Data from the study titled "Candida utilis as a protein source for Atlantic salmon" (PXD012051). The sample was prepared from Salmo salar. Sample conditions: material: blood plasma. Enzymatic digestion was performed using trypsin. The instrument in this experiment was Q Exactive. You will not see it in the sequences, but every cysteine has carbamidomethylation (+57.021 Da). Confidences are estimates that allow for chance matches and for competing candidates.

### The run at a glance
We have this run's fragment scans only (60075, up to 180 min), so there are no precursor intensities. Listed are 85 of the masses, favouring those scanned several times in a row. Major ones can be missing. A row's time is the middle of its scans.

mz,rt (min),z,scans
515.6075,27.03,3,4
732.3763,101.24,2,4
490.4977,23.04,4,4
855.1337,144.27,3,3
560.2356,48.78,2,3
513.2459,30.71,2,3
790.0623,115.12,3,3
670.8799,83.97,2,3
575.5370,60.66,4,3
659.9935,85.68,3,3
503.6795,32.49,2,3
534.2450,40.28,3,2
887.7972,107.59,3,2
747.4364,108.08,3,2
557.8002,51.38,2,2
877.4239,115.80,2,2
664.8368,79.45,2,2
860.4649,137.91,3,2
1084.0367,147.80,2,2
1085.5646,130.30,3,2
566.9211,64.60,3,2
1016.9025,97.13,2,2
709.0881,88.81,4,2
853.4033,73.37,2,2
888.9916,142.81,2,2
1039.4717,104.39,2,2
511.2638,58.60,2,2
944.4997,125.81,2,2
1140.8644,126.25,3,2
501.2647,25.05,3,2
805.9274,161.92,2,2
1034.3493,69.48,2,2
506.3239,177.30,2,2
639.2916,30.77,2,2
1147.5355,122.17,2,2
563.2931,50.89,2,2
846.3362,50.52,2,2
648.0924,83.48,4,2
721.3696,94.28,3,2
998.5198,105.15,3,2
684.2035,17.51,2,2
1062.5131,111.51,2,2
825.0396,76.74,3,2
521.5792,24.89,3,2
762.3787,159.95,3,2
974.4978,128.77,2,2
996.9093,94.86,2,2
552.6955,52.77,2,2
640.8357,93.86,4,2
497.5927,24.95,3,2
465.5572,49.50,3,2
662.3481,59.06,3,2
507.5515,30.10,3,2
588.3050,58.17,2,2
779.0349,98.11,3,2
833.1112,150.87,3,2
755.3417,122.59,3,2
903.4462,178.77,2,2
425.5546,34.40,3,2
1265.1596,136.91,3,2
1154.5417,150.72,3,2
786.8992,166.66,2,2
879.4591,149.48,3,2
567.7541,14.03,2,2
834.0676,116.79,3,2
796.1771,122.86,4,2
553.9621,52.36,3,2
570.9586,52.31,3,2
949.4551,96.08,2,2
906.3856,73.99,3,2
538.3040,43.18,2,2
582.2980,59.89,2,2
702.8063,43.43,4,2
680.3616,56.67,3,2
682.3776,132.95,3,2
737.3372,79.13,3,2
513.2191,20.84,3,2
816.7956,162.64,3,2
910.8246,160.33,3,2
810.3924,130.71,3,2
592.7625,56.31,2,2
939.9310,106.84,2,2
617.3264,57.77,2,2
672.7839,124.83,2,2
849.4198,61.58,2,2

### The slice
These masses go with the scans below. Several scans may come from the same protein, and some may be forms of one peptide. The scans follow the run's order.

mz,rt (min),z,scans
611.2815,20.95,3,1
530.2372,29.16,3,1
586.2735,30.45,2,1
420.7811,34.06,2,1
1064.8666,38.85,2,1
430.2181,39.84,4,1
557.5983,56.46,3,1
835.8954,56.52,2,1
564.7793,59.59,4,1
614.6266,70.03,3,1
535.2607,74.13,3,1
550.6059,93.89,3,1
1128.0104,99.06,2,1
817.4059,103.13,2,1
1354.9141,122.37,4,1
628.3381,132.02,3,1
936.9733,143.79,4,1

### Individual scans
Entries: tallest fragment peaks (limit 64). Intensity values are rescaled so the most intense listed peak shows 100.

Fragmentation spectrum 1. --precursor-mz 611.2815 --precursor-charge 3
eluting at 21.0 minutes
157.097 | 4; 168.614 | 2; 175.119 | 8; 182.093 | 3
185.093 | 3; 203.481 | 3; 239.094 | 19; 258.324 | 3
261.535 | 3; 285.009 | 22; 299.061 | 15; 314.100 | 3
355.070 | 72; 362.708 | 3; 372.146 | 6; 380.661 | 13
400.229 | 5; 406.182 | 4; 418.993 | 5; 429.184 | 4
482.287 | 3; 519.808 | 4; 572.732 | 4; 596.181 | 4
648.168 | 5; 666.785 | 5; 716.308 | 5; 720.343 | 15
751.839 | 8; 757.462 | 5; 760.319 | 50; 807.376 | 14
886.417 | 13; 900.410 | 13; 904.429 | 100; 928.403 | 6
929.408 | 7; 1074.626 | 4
Proposed sequence: SRQCNNPAPSSGGIACR
Chance of being right: 0.90
Peak annotations:
internal-PS-28	157.10
y1	175.12
internal-PS	185.09
b6-17^2	372.15
b6^2	380.66
y3	406.18
b7^2	429.18
y7	720.34
b6	760.32
y8	807.38
y9-18	886.42
a8	900.41
y9	904.43
b8	928.40
b8+i	929.41

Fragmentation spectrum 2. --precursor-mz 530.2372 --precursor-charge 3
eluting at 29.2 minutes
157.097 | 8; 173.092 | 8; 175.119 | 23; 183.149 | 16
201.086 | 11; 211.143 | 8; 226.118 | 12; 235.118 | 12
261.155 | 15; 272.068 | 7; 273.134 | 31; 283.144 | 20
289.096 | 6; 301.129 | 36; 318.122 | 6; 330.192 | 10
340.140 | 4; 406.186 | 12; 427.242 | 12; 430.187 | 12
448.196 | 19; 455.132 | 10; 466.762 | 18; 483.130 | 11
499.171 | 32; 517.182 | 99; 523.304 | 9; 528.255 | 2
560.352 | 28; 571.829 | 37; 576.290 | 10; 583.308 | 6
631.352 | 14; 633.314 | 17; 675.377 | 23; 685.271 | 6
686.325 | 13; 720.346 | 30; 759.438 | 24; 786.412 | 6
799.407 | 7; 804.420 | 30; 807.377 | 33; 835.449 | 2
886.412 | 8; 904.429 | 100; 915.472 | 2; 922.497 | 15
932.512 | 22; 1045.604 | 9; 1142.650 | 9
Compared with scan 1, this peptide measures about 243.13 Da lighter. The peaks in common include that scan's y1, y3, y7, y8 and y9. Moved by the same mass: scan 1's b6 to 517.18 (b4 here), b8 to 685.27 (b6 here).
Proposed sequence: QCNNPAPSSGGIACR
Chance of being right: 0.99
Peak annotations:
y1	175.12
b2-17	272.07
b2	289.10
y2-17	318.12
y3	406.19
b4-18	499.17
b4	517.18
y11-17^2	528.26
y5	576.29
y6	633.31
b6	685.27
y7	720.35
y8	807.38
y9-18	886.41
y9	904.43

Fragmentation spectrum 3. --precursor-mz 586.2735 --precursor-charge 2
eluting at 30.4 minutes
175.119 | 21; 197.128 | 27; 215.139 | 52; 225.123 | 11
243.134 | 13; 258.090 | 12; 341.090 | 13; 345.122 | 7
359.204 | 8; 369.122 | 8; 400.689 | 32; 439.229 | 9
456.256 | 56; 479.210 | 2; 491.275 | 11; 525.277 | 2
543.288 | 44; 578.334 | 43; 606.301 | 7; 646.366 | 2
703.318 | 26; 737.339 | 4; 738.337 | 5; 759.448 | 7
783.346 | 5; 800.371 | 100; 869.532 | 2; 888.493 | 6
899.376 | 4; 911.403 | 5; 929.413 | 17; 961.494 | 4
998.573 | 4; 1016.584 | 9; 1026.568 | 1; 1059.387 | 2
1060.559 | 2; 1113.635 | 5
Proposed sequence: EIEPCSPPSR
Chance of being right: 0.99
Peak annotations:
y1	175.12
a2	215.14
b2-18	225.12
b2	243.13
internal-PC	258.09
internal-PCS	345.12
y3	359.20
y7^2	400.69
y4-17	439.23
y4	456.26
y5-18	525.28
y5	543.29
y6	703.32
y7-17	783.35
y7	800.37
y8-18	911.40
y8	929.41

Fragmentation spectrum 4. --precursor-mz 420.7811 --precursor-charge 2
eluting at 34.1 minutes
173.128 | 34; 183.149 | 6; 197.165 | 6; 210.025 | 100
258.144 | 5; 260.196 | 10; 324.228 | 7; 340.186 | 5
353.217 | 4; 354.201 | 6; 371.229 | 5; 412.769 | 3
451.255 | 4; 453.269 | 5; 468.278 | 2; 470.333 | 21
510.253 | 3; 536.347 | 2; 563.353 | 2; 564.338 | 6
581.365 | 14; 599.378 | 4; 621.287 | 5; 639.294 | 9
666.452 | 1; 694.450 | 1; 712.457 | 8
Proposed sequence: KLEPLIK
Chance of being right: 0.90
Peak annotations:
y2	260.20
internal-PLI	324.23
internal-LEP	340.19
b3-18	353.22
b3-17	354.20
b3	371.23
b4-17	451.26
internal-LEPL	453.27
b4	468.28
y4	470.33
b5-18	563.35
b5-17	564.34
b5	581.37
y5	599.38
a6	666.45
b6	694.45
y6	712.46

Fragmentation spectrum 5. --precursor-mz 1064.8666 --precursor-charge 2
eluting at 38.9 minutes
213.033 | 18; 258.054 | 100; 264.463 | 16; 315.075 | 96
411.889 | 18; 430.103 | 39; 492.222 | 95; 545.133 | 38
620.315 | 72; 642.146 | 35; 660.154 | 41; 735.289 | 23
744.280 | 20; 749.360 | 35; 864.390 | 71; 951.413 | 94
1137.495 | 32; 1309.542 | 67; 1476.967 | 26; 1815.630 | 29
Proposed sequence: CN[Ammonia-loss]GDDDCGDWSDEKGCQK
Chance of being right: 0.75
Peak annotations:
b2	258.05
b3	315.08
b4	430.10
y4	492.22
b5	545.13
y5	620.32
b6-18	642.15
b6	660.15
y12^2	735.29
y6	749.36
y7	864.39
y8	951.41
y9	1137.50
y11	1309.54

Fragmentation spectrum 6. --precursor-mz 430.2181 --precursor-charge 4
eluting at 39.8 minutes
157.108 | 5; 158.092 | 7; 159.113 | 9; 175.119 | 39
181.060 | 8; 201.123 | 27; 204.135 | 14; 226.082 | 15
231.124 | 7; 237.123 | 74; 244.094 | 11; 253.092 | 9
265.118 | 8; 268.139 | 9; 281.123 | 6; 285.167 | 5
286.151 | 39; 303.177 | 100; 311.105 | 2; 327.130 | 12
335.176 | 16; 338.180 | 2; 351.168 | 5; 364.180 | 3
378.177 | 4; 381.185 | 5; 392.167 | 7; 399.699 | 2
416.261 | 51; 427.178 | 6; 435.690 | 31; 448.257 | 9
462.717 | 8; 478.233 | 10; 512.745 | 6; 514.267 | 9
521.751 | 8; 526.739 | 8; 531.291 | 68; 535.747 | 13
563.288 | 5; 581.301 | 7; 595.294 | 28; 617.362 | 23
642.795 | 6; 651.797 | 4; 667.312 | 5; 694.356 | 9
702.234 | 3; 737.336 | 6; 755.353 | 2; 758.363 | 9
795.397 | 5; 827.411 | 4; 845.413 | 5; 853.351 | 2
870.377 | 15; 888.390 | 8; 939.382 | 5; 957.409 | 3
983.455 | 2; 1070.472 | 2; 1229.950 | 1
Proposed sequence: ENTYKHDISVDIQR
Chance of being right: 0.90
Peak annotations:
y1-18	157.11
y1-17	158.09
y1	175.12
internal-IS	201.12
b2-18	226.08
internal-TY-28	237.12
b2	244.09
internal-HD	253.09
internal-TY	265.12
y2-18	285.17
y2-17	286.15
y2	303.18
b3-18	327.13
b6-18^2	378.18
internal-KHD	381.19
y3	416.26
b7-18^2	435.69
y4-17	514.27
y4	531.29
b9-18^2	535.75
b11-18^2	642.80
b11^2	651.80
b6-18	755.35
b7-18	870.38
b7	888.39
b8-18	983.46
b9-18	1070.47

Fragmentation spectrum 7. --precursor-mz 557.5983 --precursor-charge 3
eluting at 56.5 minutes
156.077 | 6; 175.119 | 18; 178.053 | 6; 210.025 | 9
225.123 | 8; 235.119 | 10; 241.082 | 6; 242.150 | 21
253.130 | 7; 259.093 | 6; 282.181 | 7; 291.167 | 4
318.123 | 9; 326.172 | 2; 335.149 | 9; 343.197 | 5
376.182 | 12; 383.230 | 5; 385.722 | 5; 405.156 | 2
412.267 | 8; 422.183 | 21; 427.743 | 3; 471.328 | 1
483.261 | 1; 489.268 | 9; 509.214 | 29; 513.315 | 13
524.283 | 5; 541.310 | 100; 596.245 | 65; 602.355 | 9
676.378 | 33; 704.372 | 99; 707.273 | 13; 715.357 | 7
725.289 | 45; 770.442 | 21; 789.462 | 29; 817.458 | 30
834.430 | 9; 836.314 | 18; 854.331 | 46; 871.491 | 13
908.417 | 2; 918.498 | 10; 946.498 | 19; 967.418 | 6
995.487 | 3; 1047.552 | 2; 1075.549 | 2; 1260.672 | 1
Proposed sequence: RALAEYLEESSSCR
Chance of being right: 0.99
Peak annotations:
y1	175.12
internal-EE-18	241.08
internal-EE	259.09
y2-17	318.12
y2	335.15
y3-17	405.16
b4	412.27
y3	422.18
y4	509.21
a5	513.32
b5-17	524.28
b5	541.31
y5	596.25
a6	676.38
b6	704.37
y6-18	707.27
y6	725.29
a7	789.46
b7	817.46
y7-18	836.31
y7	854.33
a8	918.50
b8	946.50
y8	967.42
a9	1047.55
b9	1075.55

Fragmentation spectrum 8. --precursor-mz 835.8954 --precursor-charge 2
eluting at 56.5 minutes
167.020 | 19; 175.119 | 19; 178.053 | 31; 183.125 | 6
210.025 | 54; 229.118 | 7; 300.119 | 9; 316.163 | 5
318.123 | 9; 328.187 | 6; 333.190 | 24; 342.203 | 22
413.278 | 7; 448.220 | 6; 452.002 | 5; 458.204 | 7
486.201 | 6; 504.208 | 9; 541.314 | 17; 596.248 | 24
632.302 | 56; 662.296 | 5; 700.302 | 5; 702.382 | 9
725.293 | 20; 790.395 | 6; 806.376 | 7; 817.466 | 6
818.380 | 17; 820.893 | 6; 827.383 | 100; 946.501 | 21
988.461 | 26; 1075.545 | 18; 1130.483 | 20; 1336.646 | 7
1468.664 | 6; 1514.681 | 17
Same neutral mass as scan 7, in a different charge state and at about the same time. Shared peaks include that scan's b5, b7, b8, b9, y1, y5 and y6.
Proposed sequence: RALAEYLEESSSCR
Chance of being right: 0.99
Peak annotations:
y1	175.12
y2-17	318.12
b5	541.31
y5	596.25
y6	725.29
b7	817.47
parent-17^2	827.38
b8	946.50
b9	1075.55
y9	1130.48
b12	1336.65
y13	1514.68

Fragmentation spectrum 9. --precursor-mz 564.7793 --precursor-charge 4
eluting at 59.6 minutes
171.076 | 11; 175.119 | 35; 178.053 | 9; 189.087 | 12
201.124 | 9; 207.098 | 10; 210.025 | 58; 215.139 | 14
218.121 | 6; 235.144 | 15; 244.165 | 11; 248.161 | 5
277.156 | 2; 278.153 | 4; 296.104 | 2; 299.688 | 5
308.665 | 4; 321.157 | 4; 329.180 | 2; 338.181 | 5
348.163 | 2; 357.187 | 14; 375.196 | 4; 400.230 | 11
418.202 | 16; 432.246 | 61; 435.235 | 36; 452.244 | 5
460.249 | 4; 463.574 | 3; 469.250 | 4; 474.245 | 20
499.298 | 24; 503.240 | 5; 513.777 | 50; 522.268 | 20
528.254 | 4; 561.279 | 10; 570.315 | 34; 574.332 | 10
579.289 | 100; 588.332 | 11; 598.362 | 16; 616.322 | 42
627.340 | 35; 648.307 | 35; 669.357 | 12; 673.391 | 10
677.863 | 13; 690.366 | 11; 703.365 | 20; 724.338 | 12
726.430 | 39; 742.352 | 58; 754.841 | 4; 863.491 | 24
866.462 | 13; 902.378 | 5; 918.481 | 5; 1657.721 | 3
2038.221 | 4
Proposed sequence: RAATVVQHYLNTCYGSPYR
Chance of being right: 0.99
Peak annotations:
y1	175.12
internal-TV	201.12
y3^2	218.12
internal-YL	277.16
b6^2	299.69
y2-17	321.16
internal-LNT	329.18
y2	338.18
b4	400.23
y3-17	418.20
b8^2	432.25
y3	435.24
b12^3	452.24
b5	499.30
b9^2	513.78
y4	522.27
internal-VQHY	528.25
y5-18	561.28
b10^2	570.32
y5	579.29
b6	598.36
b11^2	627.34
b12-17^2	669.36
b12^2	677.86
y6-18	724.34
b7	726.43
y6	742.35
b8	863.49
y7	902.38

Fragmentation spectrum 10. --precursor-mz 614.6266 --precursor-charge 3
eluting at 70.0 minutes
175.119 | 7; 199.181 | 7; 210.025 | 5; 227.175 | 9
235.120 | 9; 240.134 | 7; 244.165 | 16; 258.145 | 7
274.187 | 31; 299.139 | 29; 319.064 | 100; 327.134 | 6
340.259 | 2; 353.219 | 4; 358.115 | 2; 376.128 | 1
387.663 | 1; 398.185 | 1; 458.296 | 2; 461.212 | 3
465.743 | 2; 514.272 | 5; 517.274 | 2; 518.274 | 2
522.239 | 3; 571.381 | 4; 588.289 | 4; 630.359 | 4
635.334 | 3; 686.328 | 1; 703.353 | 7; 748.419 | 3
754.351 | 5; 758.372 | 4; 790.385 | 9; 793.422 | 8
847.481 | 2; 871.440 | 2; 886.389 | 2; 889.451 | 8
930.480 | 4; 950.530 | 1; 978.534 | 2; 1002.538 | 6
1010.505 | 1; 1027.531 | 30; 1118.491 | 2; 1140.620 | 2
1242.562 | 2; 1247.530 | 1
Proposed sequence: YYAGSCLPHYIQDVR
Chance of being right: 0.99
Peak annotations:
y1	175.12
y2	274.19
a2	299.14
b2	327.13
internal-AGSC	376.13
internal-PHY	398.19
y7^2	465.74
y8^2	514.27
y4	517.27
y5	630.36
internal-PHYIQD	754.35
y13^2	758.37
y6	793.42
y7	930.48
y8-17	1010.51
y8	1027.53
y9	1140.62
Probably co-isolated: RAYMLLVMPHEGSSLHDMESR/4 at m/z 615.55, with b5 635.33, b6 748.42, b7 847.48, y10 1118.49, y11 1247.53

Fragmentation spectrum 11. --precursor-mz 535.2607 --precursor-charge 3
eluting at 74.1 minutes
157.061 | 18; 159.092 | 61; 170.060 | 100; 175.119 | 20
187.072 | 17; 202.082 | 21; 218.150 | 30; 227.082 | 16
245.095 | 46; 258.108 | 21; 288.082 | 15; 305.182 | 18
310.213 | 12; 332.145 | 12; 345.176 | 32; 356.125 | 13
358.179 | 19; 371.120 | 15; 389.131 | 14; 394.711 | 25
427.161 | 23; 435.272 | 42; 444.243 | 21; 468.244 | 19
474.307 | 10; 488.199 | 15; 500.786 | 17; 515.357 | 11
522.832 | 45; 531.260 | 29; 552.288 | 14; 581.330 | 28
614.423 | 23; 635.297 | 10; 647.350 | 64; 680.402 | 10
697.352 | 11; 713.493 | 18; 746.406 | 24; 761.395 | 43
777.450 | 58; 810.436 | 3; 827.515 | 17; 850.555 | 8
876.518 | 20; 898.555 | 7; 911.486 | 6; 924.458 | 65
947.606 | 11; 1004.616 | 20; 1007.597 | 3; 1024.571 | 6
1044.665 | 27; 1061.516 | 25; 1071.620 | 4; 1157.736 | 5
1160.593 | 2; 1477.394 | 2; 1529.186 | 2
Proposed sequence: WGEAVHYNPDFIR
Chance of being right: 0.99
Peak annotations:
imm. W	159.09
y1	175.12
internal-GEA	258.11
y3	435.27
y8^2	531.26
y5	647.35
y6	761.40
y7	924.46
y8	1061.52
y9	1160.59

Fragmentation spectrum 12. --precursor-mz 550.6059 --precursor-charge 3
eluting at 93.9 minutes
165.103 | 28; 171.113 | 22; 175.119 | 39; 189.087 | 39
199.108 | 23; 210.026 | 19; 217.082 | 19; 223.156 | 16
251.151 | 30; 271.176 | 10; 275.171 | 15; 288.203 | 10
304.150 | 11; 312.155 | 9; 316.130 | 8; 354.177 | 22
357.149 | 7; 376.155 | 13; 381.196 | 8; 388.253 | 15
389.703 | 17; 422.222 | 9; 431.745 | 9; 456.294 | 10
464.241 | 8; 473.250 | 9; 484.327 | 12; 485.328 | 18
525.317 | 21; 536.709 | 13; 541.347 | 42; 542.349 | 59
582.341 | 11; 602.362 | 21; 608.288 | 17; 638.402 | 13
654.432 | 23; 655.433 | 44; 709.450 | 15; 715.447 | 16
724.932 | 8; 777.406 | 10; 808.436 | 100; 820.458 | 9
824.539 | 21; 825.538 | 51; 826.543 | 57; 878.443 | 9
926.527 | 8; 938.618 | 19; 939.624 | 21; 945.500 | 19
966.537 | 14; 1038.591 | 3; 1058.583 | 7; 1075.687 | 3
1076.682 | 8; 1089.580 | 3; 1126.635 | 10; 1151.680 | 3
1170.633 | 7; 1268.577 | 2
Proposed sequence: SEDLM[Oxidation]LHPEFFLR
Chance of being right: 0.99
Peak annotations:
y1	175.12
a2	189.09
b2	217.08
y2-17	271.18
y2	288.20
internal-DLM[Oxidation]	376.16
y7-18^2	464.24
y7^2	473.25
y4	582.34
y6	808.44
y7	945.50
y8	1058.58

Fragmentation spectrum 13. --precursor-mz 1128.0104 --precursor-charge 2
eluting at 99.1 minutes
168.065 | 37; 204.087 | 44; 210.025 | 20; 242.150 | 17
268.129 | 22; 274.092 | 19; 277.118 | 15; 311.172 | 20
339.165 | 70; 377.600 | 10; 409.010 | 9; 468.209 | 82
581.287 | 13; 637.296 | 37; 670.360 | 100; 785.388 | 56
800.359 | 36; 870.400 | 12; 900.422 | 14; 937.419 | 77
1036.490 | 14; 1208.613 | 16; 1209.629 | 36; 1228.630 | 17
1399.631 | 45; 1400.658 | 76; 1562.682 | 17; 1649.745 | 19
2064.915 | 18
Proposed sequence: LQSFESYSEFVHYTMTER via the M+1 peak
Chance of being right: 0.90
Peak annotations:
b2	242.15
b3-18	311.17
y5	637.30
y6	800.36
y7	937.42
y8	1036.49
y11	1399.63
y12	1562.68
y13	1649.75

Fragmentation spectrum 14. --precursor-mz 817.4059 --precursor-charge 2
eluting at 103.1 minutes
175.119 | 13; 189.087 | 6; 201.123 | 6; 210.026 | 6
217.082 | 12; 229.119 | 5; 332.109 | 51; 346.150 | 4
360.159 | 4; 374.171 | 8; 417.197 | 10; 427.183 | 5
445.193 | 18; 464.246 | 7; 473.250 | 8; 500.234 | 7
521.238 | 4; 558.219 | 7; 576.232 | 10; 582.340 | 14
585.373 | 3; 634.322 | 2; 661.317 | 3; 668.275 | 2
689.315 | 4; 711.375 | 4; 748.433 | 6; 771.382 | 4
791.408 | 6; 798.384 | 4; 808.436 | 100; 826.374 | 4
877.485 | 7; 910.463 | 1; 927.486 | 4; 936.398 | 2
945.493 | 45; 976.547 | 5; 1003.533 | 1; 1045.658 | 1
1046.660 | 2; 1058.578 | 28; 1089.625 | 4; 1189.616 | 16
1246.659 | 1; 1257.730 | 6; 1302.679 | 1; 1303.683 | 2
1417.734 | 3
Against scan 12, the neutral mass is about 16.00 Da lighter. Shared peaks include that scan's b2, y1, y4, y6, y7, y7^2 and y8.
Proposed sequence: SEDLMLHPEFFLR
Chance of being right: 0.99
Peak annotations:
y1	175.12
a2	189.09
internal-DL-28	201.12
b2	217.08
internal-DL	229.12
b3	332.11
internal-DLM	360.16
internal-PEF	374.17
a4	417.20
b4-18	427.18
b4	445.19
y7-18^2	464.25
y7^2	473.25
internal-PEFF	521.24
b5-18	558.22
b5	576.23
y4	582.34
internal-PEFFL	634.32
b6	689.32
y5	711.38
y6-17	791.41
a7	798.38
y6	808.44
b7	826.37
y7-18	927.49
y7	945.49
y8	1058.58
y9	1189.62
y11	1417.73

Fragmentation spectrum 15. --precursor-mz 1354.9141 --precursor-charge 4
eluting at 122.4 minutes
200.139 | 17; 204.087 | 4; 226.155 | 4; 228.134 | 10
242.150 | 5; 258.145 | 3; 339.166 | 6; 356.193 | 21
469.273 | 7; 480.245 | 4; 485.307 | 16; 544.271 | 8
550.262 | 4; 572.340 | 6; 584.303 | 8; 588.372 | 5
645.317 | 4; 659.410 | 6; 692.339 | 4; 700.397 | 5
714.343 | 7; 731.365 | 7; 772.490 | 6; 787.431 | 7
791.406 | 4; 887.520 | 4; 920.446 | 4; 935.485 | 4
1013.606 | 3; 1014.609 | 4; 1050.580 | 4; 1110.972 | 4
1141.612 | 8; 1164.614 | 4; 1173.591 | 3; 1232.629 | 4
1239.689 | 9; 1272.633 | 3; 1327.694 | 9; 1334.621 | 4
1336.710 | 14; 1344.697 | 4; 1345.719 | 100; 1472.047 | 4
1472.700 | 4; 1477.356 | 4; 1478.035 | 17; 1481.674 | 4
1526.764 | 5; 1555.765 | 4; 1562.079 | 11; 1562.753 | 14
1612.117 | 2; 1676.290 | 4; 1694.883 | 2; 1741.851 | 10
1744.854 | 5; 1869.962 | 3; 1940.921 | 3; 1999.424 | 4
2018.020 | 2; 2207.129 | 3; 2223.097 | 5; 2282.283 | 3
Proposed sequence: no confident match

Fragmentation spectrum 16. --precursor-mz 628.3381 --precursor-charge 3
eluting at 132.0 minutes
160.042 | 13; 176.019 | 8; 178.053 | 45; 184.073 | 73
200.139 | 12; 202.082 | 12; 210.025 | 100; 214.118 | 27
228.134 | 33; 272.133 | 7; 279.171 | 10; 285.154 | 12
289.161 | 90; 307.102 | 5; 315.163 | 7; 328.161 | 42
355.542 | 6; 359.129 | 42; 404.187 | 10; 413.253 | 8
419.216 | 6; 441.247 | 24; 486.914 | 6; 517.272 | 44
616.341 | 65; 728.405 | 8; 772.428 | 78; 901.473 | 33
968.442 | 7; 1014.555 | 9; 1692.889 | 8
Proposed sequence: [Carbamyl]-GINILNSNLEGVVIDNR
Chance of being right: 0.85
Peak annotations:
internal-NS-18	184.07
internal-IN-28	200.14
internal-NS	202.08
b2	214.12
internal-IN	228.13
y2-17	272.13
y2	289.16
internal-LNS	315.16
b3	328.16
y3	404.19
a4	413.25
b4	441.25
y4	517.27
y5	616.34
y7	772.43
y8	901.47
y9	1014.56

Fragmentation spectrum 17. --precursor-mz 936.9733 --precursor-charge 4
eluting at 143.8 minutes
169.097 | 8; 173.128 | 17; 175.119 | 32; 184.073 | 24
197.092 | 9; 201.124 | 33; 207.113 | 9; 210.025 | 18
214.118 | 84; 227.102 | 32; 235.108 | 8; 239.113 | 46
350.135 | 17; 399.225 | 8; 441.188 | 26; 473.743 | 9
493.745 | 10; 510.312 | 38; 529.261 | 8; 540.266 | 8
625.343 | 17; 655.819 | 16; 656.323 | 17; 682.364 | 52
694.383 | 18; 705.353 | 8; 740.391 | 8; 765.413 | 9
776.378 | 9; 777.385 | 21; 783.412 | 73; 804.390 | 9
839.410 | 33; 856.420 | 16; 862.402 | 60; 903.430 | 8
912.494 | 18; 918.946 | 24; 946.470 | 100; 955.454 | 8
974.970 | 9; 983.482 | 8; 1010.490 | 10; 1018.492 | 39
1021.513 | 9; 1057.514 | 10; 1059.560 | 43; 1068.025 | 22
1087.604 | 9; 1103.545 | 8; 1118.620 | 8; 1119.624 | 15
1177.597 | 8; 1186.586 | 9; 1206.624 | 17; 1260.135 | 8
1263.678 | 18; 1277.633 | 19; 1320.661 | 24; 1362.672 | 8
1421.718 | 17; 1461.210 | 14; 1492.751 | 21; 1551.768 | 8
Proposed sequence: VNLSFDFPFYGHFLHDLTVATGGFIYTGDVVHR via the M+3 peak
Chance of being right: 0.90
Peak annotations:
internal-LS-28	173.13
y1	175.12
b2-17	197.09
internal-LS	201.12
internal-SF-28	207.11
b2	214.12
internal-SF	235.11
internal-SFD	350.14
y8^2	473.74
y4	510.31
y5	625.34
y6	682.36
y7-18	765.41
y7	783.41
b8-17	903.43
y8	946.47
y9	1059.56
y10	1206.62
y12	1320.66
y13	1421.72
y14	1492.75

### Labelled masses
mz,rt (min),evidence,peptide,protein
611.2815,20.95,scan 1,SRQCNNPAPSSGGIACR,c8b
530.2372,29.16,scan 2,QCNNPAPSSGGIACR,c8b
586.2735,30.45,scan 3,EIEPCSPPSR,c8b
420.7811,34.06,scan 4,KLEPLIK,Apolipoprotein A-I isoform X1 (A0A1S3NQ06)
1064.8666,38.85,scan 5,CN[Ammonia-loss]GDDDCGDWSDEKGCQK (uncertain),"c8b, if the peptide is right"
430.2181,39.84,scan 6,ENTYKHDISVDIQR,Apolipoprotein B-100 (A0A1S3M854)
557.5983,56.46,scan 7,RALAEYLEESSSCR,c8b
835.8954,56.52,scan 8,RALAEYLEESSSCR,c8b
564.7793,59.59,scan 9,RAATVVQHYLNTCYGSPYR,LXN
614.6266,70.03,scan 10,YYAGSCLPHYIQDVR,c8b
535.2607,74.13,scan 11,WGEAVHYNPDFIR,c8b
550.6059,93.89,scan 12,SEDLM[Oxidation]LHPEFFLR,c8b
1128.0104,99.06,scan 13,LQSFESYSEFVHYTMTER via the M+1 peak,c8b
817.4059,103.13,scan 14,SEDLMLHPEFFLR,c8b
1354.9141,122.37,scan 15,unknown,-
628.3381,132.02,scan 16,[Carbamyl]-GINILNSNLEGVVIDNR,c8b
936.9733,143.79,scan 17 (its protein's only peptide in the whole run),VNLSFDFPFYGHFLHDLTVATGGFIYTGDVVHR via the M+3 peak,Plexin domain-containing protein 2 isoform X1 (A0A1S3NDV5) (rests on one peptide)

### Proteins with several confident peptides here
- Scans 1, 2, 3, 7, 8, 10, 11, 12, 13, 14 and 16: 9 peptides of Complement component C8 beta chain (c8b, A0A1S3R506). These scans cover residues 753-762, 829-860, 882-899, 959-971, 1103-1115, 1142-1155 and 1216-1232 of its 1242 residues. Scan 5 may belong here too.